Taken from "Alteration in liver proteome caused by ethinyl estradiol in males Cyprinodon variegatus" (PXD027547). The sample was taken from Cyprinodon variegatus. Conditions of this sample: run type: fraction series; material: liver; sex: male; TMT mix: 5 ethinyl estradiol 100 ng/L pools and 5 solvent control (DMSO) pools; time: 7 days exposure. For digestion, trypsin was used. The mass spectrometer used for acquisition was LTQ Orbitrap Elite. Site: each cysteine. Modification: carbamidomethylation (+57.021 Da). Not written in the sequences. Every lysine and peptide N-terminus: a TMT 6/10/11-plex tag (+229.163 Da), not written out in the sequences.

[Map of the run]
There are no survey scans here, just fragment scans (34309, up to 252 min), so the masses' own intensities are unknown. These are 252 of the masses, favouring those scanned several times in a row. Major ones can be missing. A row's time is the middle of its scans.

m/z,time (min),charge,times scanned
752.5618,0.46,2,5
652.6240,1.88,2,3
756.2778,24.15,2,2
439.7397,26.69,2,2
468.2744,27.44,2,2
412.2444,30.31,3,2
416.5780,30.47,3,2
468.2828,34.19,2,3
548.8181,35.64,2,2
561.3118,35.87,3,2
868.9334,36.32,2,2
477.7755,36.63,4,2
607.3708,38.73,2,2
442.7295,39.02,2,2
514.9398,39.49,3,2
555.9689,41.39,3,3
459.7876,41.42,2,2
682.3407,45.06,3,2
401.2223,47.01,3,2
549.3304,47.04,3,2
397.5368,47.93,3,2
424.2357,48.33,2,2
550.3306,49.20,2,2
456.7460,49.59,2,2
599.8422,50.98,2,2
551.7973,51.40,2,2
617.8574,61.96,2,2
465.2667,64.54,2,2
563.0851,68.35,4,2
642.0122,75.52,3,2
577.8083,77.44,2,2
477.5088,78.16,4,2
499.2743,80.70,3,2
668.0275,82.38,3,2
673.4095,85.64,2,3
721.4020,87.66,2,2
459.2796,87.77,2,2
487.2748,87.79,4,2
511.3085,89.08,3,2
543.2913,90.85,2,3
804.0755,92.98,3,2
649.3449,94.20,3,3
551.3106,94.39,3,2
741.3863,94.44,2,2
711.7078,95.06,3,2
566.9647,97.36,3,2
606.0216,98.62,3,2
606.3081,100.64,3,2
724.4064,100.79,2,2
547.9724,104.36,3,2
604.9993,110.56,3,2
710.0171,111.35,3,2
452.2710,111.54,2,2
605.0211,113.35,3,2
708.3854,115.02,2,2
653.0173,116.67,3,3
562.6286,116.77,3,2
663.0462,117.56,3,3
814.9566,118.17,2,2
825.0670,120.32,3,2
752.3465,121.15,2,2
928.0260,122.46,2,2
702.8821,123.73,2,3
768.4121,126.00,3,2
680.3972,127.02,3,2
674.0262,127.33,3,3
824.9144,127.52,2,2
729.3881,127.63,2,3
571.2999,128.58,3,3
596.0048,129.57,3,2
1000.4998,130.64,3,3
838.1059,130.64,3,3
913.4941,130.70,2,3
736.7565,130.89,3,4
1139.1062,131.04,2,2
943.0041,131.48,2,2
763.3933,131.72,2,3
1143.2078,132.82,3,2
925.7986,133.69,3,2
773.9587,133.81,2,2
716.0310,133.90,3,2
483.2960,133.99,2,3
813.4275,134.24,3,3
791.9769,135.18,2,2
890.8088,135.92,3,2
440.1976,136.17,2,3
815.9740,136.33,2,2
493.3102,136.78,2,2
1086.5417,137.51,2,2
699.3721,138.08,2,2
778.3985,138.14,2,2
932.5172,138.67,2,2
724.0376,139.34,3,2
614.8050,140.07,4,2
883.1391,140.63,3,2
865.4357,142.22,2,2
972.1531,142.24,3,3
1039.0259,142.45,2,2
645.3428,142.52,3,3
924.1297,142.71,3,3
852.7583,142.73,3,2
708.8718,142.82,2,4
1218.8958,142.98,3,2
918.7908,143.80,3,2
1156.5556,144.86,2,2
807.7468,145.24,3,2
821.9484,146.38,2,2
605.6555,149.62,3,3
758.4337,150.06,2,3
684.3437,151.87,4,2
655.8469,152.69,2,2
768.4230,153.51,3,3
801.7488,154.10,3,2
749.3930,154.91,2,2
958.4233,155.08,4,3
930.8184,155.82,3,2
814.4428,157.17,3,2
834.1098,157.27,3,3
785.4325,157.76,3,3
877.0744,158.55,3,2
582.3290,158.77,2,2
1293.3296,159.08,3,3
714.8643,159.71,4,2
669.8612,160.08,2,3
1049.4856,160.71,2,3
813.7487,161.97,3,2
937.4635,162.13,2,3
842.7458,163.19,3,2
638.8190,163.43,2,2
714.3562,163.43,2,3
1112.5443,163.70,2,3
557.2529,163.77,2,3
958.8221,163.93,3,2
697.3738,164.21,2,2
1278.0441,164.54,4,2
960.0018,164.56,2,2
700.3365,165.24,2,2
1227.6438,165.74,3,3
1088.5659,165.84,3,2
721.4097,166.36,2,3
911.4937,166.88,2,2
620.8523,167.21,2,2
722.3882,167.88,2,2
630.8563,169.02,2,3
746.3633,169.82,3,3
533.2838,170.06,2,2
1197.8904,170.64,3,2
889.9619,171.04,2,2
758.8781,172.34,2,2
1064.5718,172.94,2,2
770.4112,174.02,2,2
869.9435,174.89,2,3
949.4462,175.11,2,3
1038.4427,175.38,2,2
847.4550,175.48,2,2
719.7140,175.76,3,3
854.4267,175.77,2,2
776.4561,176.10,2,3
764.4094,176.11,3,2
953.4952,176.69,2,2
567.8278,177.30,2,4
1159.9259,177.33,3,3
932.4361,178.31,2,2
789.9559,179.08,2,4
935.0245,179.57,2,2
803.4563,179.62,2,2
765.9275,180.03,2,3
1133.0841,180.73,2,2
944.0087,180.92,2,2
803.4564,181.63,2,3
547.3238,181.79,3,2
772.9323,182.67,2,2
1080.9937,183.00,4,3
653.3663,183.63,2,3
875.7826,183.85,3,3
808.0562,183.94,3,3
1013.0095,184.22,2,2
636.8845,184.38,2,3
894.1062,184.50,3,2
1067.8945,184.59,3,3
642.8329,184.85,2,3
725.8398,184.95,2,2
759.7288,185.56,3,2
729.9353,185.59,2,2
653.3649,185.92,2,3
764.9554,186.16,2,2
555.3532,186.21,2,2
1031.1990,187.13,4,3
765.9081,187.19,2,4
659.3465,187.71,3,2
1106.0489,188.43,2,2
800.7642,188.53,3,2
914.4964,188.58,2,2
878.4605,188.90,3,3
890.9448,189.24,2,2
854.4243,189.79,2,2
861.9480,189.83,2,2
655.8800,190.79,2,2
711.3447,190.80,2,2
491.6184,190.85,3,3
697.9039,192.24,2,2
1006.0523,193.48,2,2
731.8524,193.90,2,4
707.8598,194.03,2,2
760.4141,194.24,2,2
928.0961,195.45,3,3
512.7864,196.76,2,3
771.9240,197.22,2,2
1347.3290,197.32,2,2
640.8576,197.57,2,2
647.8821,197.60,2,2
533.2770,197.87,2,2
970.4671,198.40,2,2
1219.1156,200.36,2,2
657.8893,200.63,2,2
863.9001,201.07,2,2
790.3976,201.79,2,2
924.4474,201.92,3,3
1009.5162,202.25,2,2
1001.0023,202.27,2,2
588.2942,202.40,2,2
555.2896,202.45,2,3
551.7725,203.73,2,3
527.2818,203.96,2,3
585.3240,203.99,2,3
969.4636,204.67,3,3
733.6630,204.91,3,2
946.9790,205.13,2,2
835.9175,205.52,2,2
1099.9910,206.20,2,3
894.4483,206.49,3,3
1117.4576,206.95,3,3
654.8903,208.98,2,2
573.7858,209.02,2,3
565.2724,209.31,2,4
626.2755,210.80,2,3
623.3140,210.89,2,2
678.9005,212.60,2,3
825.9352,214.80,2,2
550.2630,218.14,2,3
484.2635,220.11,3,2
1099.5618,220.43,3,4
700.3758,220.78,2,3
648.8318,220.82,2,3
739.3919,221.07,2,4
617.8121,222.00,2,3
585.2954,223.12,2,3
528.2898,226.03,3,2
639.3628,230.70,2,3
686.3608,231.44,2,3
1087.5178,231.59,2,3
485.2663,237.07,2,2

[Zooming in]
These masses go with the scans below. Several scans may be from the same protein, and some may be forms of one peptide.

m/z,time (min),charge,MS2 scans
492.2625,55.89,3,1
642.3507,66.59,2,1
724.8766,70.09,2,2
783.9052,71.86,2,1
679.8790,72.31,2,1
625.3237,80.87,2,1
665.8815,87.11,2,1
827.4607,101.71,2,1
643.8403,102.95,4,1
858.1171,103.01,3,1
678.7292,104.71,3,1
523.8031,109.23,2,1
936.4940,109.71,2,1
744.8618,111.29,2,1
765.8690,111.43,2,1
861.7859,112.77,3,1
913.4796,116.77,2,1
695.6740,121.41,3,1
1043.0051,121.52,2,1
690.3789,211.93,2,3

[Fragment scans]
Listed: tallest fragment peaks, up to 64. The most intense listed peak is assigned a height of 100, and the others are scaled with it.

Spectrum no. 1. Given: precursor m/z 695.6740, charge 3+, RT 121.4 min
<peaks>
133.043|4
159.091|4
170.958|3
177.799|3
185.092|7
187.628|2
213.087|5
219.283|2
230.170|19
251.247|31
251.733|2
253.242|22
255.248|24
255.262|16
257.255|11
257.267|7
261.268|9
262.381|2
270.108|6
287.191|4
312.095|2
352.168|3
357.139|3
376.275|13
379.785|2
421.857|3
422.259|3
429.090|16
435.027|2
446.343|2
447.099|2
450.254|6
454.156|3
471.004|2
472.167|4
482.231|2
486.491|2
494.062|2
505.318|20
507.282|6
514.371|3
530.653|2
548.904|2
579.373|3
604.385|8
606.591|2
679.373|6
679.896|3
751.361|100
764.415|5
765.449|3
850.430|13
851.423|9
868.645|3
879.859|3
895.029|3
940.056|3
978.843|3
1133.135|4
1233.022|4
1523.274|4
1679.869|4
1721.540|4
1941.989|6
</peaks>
Proposed sequence: GYWDVPDGSDCVEK (near certain)
Protein: NADH dehydrogenase [ubiquinone] 1 alpha subcomplex subunit 11 (A0A3Q2CXQ5)
Interpreted peaks: C(cam) immonium 133.043, W immonium 159.091, cleaved tag 230.170, int. PDG 270.108, b1 287.191, int. PDGS 357.139, y1 376.275, a2 422.259, b2 450.254, int. PDGSD 472.167, y2 505.318, y3 604.385, b4 751.361, y4 764.415, b5 850.430

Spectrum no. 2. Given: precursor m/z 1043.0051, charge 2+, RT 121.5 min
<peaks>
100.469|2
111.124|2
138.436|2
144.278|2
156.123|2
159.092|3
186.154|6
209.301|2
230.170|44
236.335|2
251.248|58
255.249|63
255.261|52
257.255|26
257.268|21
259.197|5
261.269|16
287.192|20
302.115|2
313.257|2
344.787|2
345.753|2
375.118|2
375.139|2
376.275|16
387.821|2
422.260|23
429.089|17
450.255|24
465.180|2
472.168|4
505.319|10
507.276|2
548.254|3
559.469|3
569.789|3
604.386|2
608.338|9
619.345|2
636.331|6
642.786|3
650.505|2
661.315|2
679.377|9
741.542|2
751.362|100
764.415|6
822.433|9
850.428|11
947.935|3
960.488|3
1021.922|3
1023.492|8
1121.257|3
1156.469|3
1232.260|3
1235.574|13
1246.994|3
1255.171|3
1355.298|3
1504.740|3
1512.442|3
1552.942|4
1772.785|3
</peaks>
The same neutral mass as scan 1, at another charge and at about the same time. Shared peaks include that scan's b1, b2, b4, b5, y1, y2, y3 and y4.
Proposed sequence: GYWDVPDGSDCVEK (near certain)
Protein: NADH dehydrogenase [ubiquinone] 1 alpha subcomplex subunit 11 (A0A3Q2CXQ5)
Interpreted peaks: W immonium 159.092, cleaved tag 230.170, a1 259.197, b1 287.192, y1 376.275, a2 422.260, b2 450.255, int. PDGSD 472.168, y2 505.319, y3 604.386, a3 608.338, b3 636.331, b4 751.362, y4 764.415, a5 822.433, b5 850.428, y7 1023.492, y9 1235.574

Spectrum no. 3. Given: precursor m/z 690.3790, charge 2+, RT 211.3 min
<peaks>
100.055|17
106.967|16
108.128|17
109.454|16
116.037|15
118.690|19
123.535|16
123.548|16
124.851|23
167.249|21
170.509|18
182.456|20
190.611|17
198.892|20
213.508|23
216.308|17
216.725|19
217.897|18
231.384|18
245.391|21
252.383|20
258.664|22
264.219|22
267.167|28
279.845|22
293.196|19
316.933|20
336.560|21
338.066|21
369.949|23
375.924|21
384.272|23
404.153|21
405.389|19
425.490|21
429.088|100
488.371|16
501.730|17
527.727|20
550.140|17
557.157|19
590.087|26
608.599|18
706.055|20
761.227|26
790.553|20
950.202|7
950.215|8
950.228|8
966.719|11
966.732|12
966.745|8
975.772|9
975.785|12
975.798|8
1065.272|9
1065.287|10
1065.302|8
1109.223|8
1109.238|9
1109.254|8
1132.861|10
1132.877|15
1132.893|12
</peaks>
Proposed sequence: none found

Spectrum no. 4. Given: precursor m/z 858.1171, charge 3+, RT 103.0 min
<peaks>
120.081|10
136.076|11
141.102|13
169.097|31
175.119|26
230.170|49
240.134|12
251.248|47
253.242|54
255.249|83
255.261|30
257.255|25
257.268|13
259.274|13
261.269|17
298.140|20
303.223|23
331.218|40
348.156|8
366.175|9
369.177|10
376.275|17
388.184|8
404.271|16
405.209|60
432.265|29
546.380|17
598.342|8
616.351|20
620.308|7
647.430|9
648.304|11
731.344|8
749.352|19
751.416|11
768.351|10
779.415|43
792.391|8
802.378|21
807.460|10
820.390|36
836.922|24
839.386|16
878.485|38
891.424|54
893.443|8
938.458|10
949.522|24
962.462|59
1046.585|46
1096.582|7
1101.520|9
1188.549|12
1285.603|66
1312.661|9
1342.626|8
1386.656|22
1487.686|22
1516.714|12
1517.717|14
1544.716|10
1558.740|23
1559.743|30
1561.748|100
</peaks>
Proposed sequence: SDSETAAAPAEAPVPAACTGIK (near certain)
Protein: Si:dkey-16p21.8 (A0A3Q2DLT2)
Interpreted peaks: cleaved tag 230.170, int. AAP 240.134, int. PAE 298.140, int. APAE 369.177, y1 376.275, y3 546.380, a4 620.308, y4 647.430, b4 648.304, b5-H2O 731.344, b5 749.352, a6 792.391, b6-H2O 802.378, y5 807.460, b6 820.390, b7 891.424, b8 962.462, y8 1046.585

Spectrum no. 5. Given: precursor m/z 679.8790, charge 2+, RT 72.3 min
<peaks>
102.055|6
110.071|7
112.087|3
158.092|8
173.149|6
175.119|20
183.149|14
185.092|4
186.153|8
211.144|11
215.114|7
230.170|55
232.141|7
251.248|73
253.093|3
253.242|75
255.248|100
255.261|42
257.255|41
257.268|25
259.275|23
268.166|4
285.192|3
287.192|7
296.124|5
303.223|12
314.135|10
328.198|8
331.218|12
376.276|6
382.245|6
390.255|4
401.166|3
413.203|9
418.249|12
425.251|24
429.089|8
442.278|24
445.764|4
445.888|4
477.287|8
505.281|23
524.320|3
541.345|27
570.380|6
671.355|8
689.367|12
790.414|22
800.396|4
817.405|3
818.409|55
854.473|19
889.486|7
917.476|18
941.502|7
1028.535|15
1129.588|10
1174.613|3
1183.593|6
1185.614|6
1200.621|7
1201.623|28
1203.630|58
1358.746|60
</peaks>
Proposed sequence: TSSPSEVPLGR (near certain)
Protein: Holocytochrome c-type synthase (A0A3Q2DLV7)
Interpreted peaks: E immonium 102.055, R-NH3 immonium 112.087, y1-NH3 158.092, y1 175.119, y2-NH3 215.114, cleaved tag 230.170, y2 232.141, int. PLG 268.166, int. PSE-H2O 296.124, a1 303.223, int. PSE 314.135, y3-NH3 328.198, b1 331.218, a2 390.255, int. SPSE 401.166, int. PSEV 413.203, b2 418.249, y4-NH3 425.251, y4 442.278, a3 477.287, b3 505.281, y5-NH3 524.320, y5 541.345, b5 689.367, a6 790.414, b6-H2O 800.396, b6 818.409, y8 854.473, a7 889.486, b7 917.476, y9 941.502, y10 1028.535, parent 1358.746

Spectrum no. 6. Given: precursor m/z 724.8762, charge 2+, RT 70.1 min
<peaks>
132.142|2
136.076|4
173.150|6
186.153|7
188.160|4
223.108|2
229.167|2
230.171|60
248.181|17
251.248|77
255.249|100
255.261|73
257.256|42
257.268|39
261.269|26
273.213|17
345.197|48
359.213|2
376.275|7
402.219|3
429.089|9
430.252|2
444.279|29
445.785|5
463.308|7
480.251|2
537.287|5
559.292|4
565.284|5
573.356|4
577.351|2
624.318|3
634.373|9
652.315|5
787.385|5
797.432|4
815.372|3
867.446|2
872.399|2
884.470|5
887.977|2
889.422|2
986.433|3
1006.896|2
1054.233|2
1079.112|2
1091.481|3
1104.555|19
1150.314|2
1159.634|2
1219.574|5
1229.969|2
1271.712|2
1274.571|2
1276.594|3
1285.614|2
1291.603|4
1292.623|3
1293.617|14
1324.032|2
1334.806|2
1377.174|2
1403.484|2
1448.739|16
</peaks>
Proposed sequence: N(+0.98)GYSYGNSK (near certain)
Protein: Serine/arginine-rich splicing factor 9 (A0A3Q2EHH1)
Interpreted peaks: Y immonium 136.076, cleaved tag 230.171, b1 345.197, y1 376.275, b2 402.219, y2 463.308, a3 537.287, b3 565.284, y3 577.351, a4 624.318, y4 634.373, b4 652.315, a5 787.385, y5 797.432, b5 815.372, y6-NH3 867.446, b6 872.399, y6 884.470, b7 986.433, y8 1104.555, parent 1448.739

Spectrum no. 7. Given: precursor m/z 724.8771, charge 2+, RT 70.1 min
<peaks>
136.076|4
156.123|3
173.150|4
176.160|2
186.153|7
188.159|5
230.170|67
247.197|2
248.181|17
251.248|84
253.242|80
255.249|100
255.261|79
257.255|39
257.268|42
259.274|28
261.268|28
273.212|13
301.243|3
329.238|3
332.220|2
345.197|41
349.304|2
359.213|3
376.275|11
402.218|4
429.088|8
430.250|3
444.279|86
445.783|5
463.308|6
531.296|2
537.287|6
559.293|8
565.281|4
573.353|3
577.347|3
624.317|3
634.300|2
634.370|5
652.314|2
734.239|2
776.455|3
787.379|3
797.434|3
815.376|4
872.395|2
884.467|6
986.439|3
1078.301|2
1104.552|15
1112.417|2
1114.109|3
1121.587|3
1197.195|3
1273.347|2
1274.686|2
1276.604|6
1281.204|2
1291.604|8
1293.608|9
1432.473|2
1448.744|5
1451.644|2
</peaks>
The same precursor as scan 6 and at about the same time. Recurring here: that scan's b7, y1, y2, y3, y4, y5, y6 and y8.
Proposed sequence: N(+0.98)GYSYGNSK (very likely)
Protein: Serine/arginine-rich splicing factor 9 (A0A3Q2EHH1)
Interpreted peaks: Y immonium 136.076, cleaved tag 230.170, b1 345.197, y1 376.275, b2 402.218, y2 463.308, a3 537.287, b3 565.281, y3 577.347, a4 624.317, b4-H2O 634.300, y4 634.370, b4 652.314, a5 787.379, y5 797.434, b5 815.376, b6 872.395, y6 884.467, b7 986.439, y8 1104.552, parent 1448.744

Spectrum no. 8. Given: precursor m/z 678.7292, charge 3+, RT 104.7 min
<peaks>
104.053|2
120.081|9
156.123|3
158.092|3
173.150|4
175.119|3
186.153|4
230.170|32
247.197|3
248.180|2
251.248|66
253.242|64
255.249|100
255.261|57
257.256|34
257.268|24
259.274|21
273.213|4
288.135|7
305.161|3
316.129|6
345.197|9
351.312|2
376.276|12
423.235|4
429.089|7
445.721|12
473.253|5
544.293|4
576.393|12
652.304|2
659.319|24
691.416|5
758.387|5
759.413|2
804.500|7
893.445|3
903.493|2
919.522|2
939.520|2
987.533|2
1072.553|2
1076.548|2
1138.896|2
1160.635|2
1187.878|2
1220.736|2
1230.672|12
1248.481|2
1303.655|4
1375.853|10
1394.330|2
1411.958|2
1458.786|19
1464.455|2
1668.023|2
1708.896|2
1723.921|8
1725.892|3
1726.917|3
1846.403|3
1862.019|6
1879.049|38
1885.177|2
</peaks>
Proposed sequence: DQADVKDLDSLK (near certain)
Protein: Phospholipase B-like (A0A3Q2E1D8)
Interpreted peaks: cleaved tag 230.170, b1 345.197, y1 376.276, b2 473.253, b3 544.293, y3 576.393, b4 659.319, y4 691.416, b5 758.387, y5 804.500, y6 919.522, b7 1230.672, y8 1375.853, b9 1458.786

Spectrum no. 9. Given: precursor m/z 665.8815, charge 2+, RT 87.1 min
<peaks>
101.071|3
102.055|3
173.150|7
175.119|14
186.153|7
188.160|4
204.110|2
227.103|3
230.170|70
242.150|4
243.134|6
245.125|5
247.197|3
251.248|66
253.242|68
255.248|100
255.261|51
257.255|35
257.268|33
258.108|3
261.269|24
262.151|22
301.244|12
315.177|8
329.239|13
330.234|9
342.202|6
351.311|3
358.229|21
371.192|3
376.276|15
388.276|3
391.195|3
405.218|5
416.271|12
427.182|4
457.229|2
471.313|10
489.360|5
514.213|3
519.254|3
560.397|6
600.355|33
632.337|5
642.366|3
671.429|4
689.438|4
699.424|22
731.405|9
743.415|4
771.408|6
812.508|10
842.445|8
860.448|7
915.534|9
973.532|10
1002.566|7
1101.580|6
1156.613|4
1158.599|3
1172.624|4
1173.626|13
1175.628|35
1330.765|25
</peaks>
Proposed sequence: QIEVLQESR (near certain)
Protein: Tubulin-specific chaperone A (A0A3Q2E4L6)
Interpreted peaks: Q immonium 101.071, E immonium 102.055, y1 175.119, cleaved tag 230.170, y2-NH3 245.125, y2 262.151, a1 330.234, int. IEV 342.202, b1 358.229, int. LQE 371.192, y3 391.195, b2 471.313, y4 519.254, b3 600.355, y5 632.337, a4 671.429, b4 699.424, y6 731.405, b5 812.508, y7-H2O 842.445, y7 860.448, y8 973.532
Further peaks fit a co-eluting peptide: VSPEEAIK, 2+, precursor 665.90. Ions: y1 376.276, b2 416.271, y2 489.360, y3 560.397, b4 642.366, y4 689.438, b5 771.408, y6 915.534, y7 1002.566

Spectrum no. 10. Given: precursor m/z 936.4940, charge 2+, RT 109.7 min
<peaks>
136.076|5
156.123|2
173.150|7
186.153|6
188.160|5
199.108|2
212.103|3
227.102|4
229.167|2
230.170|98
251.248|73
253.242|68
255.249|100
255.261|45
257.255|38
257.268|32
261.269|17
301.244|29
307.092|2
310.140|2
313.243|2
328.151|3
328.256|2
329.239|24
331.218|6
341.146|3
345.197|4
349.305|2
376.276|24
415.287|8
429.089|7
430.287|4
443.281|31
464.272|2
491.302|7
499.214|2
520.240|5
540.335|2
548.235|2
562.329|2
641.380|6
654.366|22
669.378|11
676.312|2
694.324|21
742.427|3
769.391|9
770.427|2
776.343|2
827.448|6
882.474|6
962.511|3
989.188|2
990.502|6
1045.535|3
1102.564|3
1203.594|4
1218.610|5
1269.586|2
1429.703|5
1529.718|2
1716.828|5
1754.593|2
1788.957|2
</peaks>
Proposed sequence: VNPETGYIDYDK (near certain)
Protein: Serine hydroxymethyltransferase (A0A3Q2EBC7)
Interpreted peaks: Y immonium 136.076, cleaved tag 230.170, a1 301.244, int. PET-H2O 310.140, int. PET 328.151, b1 329.239, int. NPE 341.146, y1 376.276, a2 415.287, b2 443.281, y2 491.302, b3 540.335, int. PETGY 548.235, a4 641.380, y3 654.366, b4 669.378, a5 742.427, y4 769.391, b5 770.427, b6 827.448, y5 882.474, a7 962.511, b7 990.502, y6 1045.535, y7 1102.564, y8 1203.594, b9 1218.610, y10 1429.703

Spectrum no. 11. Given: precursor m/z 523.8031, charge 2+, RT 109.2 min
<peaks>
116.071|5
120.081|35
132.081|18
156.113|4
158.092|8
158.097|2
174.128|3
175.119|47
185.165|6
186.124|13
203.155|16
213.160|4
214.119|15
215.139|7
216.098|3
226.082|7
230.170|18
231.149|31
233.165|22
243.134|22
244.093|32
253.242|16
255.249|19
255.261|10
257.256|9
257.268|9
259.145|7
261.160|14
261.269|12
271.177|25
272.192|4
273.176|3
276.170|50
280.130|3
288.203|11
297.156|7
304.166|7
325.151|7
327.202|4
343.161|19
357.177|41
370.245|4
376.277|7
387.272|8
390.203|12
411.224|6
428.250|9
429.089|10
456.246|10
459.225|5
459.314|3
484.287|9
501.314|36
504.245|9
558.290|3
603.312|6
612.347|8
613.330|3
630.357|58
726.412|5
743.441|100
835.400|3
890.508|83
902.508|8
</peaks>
Proposed sequence: not identified

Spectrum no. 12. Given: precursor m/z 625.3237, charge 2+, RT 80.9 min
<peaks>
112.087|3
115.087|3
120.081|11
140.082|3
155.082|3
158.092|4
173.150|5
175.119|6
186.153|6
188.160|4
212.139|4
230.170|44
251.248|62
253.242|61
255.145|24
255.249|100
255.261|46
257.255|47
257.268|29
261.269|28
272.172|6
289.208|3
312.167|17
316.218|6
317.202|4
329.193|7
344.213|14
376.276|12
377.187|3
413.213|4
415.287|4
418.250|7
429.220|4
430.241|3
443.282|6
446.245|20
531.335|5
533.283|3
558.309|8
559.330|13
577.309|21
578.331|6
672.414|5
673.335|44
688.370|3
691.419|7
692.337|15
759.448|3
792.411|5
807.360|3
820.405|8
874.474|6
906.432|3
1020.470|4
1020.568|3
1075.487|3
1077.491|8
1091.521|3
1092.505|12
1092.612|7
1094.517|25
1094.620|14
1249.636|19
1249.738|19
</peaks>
Proposed sequence: NVDDFTGPR (near certain)
Protein: Signal peptidase complex subunit 3 (A0A3Q2E739)
Interpreted peaks: R-NH3 immonium 112.087, F immonium 120.081, y1-NH3 158.092, y1 175.119, cleaved tag 230.170, y2-NH3 255.145, y2 272.172, y3-NH3 312.167, a1 316.218, y3 329.193, b1 344.213, y4-NH3 413.213, a2 415.287, y4 430.241, b2 443.282, b3 558.309, y5 577.309, b4 673.335, y6 692.337, a5 792.411, y7 807.360, b5 820.405, y8 906.432, parent 1249.636

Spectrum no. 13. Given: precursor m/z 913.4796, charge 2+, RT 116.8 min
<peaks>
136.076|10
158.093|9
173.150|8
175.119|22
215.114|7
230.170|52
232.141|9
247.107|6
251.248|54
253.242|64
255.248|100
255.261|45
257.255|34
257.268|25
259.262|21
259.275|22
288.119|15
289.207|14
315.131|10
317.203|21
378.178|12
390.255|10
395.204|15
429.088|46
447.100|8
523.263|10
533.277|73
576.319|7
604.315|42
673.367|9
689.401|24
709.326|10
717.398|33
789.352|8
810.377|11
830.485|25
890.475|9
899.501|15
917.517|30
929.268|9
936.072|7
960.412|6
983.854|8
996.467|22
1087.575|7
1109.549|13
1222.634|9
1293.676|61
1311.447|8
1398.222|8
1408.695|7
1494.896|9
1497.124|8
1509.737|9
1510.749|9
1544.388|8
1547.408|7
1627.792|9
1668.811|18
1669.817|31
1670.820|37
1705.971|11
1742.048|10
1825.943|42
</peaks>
Proposed sequence: STDALLSVTGEQYGR (near certain)
Protein: Stromal cell-derived factor 2 (A0A3Q2DQ68)
Interpreted peaks: Y immonium 136.076, y1-NH3 158.093, y1 175.119, y2-NH3 215.114, cleaved tag 230.170, y2 232.141, int. TDA 288.119, a1 289.207, int. GEQ 315.131, b1 317.203, y3-NH3 378.178, a2 390.255, y3 395.204, y4 523.263, b3 533.277, a4 576.319, b4 604.315, a5 689.401, y6 709.326, b5 717.398, y7 810.377, b6 830.485, b7-H2O 899.501, b7 917.517, y9 996.467, y10 1109.549, y11 1222.634, y12 1293.676, y13 1408.695, y14 1509.737, y14 13C 1510.749, parent 1825.943

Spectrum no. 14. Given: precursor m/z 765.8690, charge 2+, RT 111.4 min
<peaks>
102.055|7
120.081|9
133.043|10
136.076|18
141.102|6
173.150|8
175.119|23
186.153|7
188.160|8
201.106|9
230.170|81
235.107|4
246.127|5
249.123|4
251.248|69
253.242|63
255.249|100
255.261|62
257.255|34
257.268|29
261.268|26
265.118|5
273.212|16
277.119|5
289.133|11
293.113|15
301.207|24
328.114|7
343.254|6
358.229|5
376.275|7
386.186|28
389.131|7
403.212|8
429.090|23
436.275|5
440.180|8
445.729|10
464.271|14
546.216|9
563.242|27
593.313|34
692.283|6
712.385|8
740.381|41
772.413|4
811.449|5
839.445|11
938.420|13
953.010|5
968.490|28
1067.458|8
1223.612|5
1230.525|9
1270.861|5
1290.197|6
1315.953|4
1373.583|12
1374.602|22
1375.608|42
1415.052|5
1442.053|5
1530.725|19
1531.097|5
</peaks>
Proposed sequence: AYEFVECPMR (near certain)
Protein: Holocytochrome c-type synthase (A0A3Q2DLV7)
Interpreted peaks: E immonium 102.055, F immonium 120.081, C(cam) immonium 133.043, Y immonium 136.076, y1 175.119, cleaved tag 230.170, a1 273.212, y2-NH3 289.133, b1 301.207, y3-NH3 386.186, int. CPM 389.131, y3 403.212, a2 436.275, int. YEF 440.180, b2 464.271, y4-NH3 546.216, y4 563.242, b3 593.313, y5 692.283, a4 712.385, b4 740.381, a5 811.449, b5 839.445, y7 938.420, b6 968.490, y8 1067.458, y9 1230.525, parent 1530.725

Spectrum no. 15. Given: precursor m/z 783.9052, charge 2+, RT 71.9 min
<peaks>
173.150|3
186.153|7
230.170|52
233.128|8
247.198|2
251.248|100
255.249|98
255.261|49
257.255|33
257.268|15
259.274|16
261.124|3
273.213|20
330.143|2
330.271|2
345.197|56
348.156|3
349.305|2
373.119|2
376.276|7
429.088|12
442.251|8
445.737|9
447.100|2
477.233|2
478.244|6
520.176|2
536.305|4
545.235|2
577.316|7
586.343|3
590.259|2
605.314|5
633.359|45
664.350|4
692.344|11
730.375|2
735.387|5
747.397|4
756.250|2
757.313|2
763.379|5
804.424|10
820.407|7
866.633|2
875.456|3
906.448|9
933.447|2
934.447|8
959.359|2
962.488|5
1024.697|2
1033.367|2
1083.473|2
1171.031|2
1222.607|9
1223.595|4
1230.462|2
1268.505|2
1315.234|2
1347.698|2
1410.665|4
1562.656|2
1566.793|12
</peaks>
Proposed sequence: DPYSAGNPCK (near certain)
Protein: Phospholipase B-like (A0A3Q2E1D8)
Interpreted peaks: cleaved tag 230.170, int. SAGN 330.143, b1 345.197, int. PYS 348.156, y1 376.276, b2 442.251, y2 536.305, a3 577.316, int. PYSAGN 590.259, b3 605.314, y3 633.359, a4 664.350, b4 692.344, y4-NH3 730.375, a5 735.387, y4 747.397, b5 763.379, y5 804.424, b6 820.407, y6 875.456, a7 906.448, b7 934.447, y7 962.488, y9 1222.607, parent 1566.793

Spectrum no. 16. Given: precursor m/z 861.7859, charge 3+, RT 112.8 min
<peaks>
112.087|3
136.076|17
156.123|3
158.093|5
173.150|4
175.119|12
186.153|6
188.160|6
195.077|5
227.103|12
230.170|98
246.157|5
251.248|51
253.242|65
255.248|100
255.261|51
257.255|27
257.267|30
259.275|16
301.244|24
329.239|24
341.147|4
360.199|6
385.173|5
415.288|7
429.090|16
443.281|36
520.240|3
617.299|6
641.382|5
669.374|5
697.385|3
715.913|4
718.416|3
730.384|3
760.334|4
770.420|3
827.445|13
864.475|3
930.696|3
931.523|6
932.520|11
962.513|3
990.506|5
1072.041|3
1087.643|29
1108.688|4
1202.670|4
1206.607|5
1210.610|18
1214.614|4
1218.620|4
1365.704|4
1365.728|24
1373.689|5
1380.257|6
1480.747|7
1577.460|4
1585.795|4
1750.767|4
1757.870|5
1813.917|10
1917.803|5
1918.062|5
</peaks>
Against scan 10, the neutral mass is about 711.36 Da heavier. Recurring here: that scan's b1, b2, b4, b5, b6, b7 and b9. Shifted by that mass: scan 10's y1 to 1087.643 (y7 here), y2 to 1202.670 (y8 here), y3 to 1365.728 (y9 here), y4 to 1480.747 (y10 here), y7 to 1813.917 (y13 here).
Proposed sequence: VNPETGYIDYDKLQENAR (near certain)
Protein: Serine hydroxymethyltransferase (A0A3Q2EBC7)
Interpreted peaks: R-NH3 immonium 112.087, Y immonium 136.076, y1-NH3 158.093, y1 175.119, cleaved tag 230.170, y2 246.157, a1 301.244, b1 329.239, int. NPE 341.147, y3 360.199, int. PETG 385.173, a2 415.288, b2 443.281, y5 617.299, a4 641.382, b4 669.374, y6 730.384, b5 770.420, b6 827.445, a7 962.513, b7 990.506, y7 1087.643, y8 1202.670, b9 1218.620, y9 1365.728, y10 1480.747, y13 1813.917

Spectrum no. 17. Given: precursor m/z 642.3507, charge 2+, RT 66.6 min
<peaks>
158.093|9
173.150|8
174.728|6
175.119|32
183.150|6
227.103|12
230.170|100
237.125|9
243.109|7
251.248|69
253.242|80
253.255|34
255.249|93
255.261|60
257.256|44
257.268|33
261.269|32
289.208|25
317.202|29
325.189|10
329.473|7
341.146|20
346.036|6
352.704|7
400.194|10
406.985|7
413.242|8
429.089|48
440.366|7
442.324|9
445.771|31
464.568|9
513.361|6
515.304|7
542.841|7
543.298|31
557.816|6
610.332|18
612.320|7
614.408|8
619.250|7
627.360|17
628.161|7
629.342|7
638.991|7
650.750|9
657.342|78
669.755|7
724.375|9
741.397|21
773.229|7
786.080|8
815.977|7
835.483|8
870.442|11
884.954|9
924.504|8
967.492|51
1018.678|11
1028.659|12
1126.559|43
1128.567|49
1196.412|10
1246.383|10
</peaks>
Proposed sequence: SPENPLNQR (near certain)
Protein: Coiled-coil domain containing 124 (A0A3Q2DL47)
Interpreted peaks: y1-NH3 158.093, y1 175.119, cleaved tag 230.170, a1 289.208, b1 317.202, int. NPL 325.189, int. PEN 341.146, y3-NH3 400.194, a3 515.304, b3 543.298, y5-NH3 610.332, y5 627.360, a4 629.342, b4 657.342, y6-NH3 724.375, y6 741.397, y7 870.442, y8 967.492

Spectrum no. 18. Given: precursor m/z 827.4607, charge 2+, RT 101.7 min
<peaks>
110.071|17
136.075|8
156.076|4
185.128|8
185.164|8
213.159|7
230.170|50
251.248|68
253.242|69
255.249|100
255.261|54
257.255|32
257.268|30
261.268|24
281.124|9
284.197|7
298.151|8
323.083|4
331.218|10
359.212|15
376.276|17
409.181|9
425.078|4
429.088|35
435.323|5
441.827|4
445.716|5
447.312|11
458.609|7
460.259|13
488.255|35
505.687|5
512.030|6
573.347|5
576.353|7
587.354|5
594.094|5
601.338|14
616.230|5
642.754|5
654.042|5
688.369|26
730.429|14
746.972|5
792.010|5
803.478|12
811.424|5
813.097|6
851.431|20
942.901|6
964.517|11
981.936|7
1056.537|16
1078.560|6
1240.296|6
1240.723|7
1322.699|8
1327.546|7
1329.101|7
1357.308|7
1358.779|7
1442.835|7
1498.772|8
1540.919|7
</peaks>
Proposed sequence: EEISYINEAK (near certain)
Protein: Tubulin-specific chaperone A (A0A3Q2E4L6)
Interpreted peaks: Y immonium 136.075, cleaved tag 230.170, a1 331.218, b1 359.212, y1 376.276, y2 447.312, a2 460.259, b2 488.255, a3 573.347, y3 576.353, b3 601.338, b4 688.369, y5 803.478, b5 851.431, b6 964.517, b7 1078.560

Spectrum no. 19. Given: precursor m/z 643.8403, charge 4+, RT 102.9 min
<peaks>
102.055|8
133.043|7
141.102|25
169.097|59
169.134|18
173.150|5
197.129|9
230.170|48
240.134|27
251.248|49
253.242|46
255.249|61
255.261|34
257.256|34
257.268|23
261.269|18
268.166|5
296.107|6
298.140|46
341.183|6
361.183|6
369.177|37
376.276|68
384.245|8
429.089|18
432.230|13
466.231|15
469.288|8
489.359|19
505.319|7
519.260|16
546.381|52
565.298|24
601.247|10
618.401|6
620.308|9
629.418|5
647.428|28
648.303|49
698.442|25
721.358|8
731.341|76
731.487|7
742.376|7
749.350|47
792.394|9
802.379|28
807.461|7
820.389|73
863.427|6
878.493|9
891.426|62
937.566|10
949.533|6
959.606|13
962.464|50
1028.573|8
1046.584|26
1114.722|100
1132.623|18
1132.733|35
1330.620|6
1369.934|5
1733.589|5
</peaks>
Same neutral mass as scan 4, in a different charge state and at about the same time. Shared peaks include scan 4's b6, b7, b8, y1, y3, y4, y5 and y8.
Proposed sequence: SDSETAAAPAEAPVPAACTGIK (near certain)
Protein: Si:dkey-16p21.8 (A0A3Q2DLT2)
Interpreted peaks: E immonium 102.055, C(cam) immonium 133.043, int. AP-CO 141.102, int. AP 169.097, int. PV-CO 169.134, int. PV 197.129, cleaved tag 230.170, int. AAP 240.134, int. APV 268.166, int. PAE 298.140, int. APAE 369.177, y1 376.276, b2 432.230, int. PAEAP 466.231, y2 489.359, b3 519.260, y3 546.381, int. PAEAPV 565.298, a4 620.308, y4-H2O 629.418, y4 647.428, b4 648.303, a5 721.358, b5-H2O 731.341, b5 749.350, a6 792.394, b6-H2O 802.379, y5 807.461, b6 820.389, a7 863.427, y6 878.493, b7 891.426, y7 949.533, b8 962.464, y8-H2O 1028.573, y8 1046.584, b12 1330.620

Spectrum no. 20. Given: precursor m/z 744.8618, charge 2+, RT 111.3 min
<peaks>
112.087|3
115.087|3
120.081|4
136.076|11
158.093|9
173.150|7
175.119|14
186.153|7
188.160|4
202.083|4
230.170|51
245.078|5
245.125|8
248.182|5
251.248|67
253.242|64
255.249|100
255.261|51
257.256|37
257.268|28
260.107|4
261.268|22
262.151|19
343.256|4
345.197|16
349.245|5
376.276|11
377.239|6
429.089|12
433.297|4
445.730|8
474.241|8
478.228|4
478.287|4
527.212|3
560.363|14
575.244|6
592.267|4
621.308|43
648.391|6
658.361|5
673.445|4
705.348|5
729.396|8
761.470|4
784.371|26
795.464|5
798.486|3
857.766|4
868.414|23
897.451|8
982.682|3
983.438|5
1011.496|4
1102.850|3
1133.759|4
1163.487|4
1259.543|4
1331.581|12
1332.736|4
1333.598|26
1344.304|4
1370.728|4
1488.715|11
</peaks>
Proposed sequence: FEDYLNSESR (near certain)
Protein: Septin (A0A3Q2E5Y3)
Interpreted peaks: R-NH3 immonium 112.087, F immonium 120.081, Y immonium 136.076, y1-NH3 158.093, y1 175.119, cleaved tag 230.170, y2-NH3 245.125, y2 262.151, a1 349.245, b1 377.239, y4 478.228, a2 478.287, y5-NH3 575.244, y5 592.267, b3 621.308, y6 705.348, b4 784.371, y7 868.414, b5 897.451, y8 983.438, b6 1011.496, parent 1488.715

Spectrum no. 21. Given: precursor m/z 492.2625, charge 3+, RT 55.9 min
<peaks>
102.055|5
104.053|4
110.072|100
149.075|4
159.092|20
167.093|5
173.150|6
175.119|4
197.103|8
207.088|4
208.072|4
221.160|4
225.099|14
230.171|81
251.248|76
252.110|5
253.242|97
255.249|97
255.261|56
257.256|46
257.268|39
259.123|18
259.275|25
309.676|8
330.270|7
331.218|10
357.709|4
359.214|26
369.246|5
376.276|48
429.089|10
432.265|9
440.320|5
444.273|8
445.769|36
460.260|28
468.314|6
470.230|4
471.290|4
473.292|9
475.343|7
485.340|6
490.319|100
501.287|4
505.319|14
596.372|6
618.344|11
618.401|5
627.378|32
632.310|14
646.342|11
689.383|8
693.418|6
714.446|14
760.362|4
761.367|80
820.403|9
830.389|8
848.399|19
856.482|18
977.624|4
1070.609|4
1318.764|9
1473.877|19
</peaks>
Proposed sequence: ETWDSHNK (near certain)
Protein: Serine hydroxymethyltransferase (A0A3Q2EBC7)
Interpreted peaks: E immonium 102.055, H immonium 110.072, W immonium 159.092, cleaved tag 230.171, a1 331.218, y4 2+ 357.709, b1 359.214, y1 376.276, a2 432.265, b2 460.260, y2-NH3 473.292, y2 490.319, a3 618.344, y3 627.378, b3 646.342, b4 761.367, a5 820.403, b5-H2O 830.389, b5 848.399

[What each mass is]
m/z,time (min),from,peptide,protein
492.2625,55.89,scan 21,ETWDSHNK,Serine hydroxymethyltransferase (A0A3Q2EBC7)
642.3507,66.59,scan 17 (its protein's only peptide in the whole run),SPENPLNQR,Coiled-coil domain containing 124 (A0A3Q2DL47) (rests on one peptide)
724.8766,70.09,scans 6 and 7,N(+0.98)GYSYGNSK,Serine/arginine-rich splicing factor 9 (A0A3Q2EHH1)
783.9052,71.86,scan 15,DPYSAGNPCK,Phospholipase B-like (A0A3Q2E1D8)
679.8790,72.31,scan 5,TSSPSEVPLGR,Holocytochrome c-type synthase (A0A3Q2DLV7)
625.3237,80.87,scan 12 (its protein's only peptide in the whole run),NVDDFTGPR,Signal peptidase complex subunit 3 (A0A3Q2E739) (rests on one peptide)
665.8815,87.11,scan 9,QIEVLQESR,Tubulin-specific chaperone A (A0A3Q2E4L6)
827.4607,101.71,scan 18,EEISYINEAK,Tubulin-specific chaperone A (A0A3Q2E4L6)
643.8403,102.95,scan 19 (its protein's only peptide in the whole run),SDSETAAAPAEAPVPAACTGIK,Si:dkey-16p21.8 (A0A3Q2DLT2) (rests on one peptide)
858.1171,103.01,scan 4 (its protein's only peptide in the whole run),SDSETAAAPAEAPVPAACTGIK,Si:dkey-16p21.8 (A0A3Q2DLT2) (rests on one peptide)
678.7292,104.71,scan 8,DQADVKDLDSLK,Phospholipase B-like (A0A3Q2E1D8)
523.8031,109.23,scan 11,unknown,-
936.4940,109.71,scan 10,VNPETGYIDYDK,Serine hydroxymethyltransferase (A0A3Q2EBC7)
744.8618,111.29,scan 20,FEDYLNSESR,Septin (A0A3Q2E5Y3)
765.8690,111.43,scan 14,AYEFVECPMR,Holocytochrome c-type synthase (A0A3Q2DLV7)
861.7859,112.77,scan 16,VNPETGYIDYDKLQENAR,Serine hydroxymethyltransferase (A0A3Q2EBC7)
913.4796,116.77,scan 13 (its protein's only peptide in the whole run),STDALLSVTGEQYGR,Stromal cell-derived factor 2 (A0A3Q2DQ68) (rests on one peptide)
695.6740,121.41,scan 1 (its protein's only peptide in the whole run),GYWDVPDGSDCVEK,NADH dehydrogenase [ubiquinone] 1 alpha subcomplex subunit 11 (A0A3Q2CXQ5) (rests on one peptide)
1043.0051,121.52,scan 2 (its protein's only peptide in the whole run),GYWDVPDGSDCVEK,NADH dehydrogenase [ubiquinone] 1 alpha subcomplex subunit 11 (A0A3Q2CXQ5) (rests on one peptide)
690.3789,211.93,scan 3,unknown,-

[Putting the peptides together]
- Scans 5 and 14: 2 peptides of Holocytochrome c-type synthase (A0A3Q2DLV7). These scans cover residues 52-62 and 73-82 of its 280 residues.
- Scans 8 and 15: 2 peptides of Phospholipase B-like (A0A3Q2E1D8). These scans cover residues 426-437 and 448-457 of its 537 residues.
- Scans 9 and 18: 2 peptides of Tubulin-specific chaperone A (A0A3Q2E4L6). These scans cover residues 22-31 and 53-61 of its 108 residues.
- Scans 10, 16 and 21: 3 peptides of Serine hydroxymethyltransferase (A0A3Q2EBC7). These scans cover residues 12-19 and 173-190 of its 482 residues.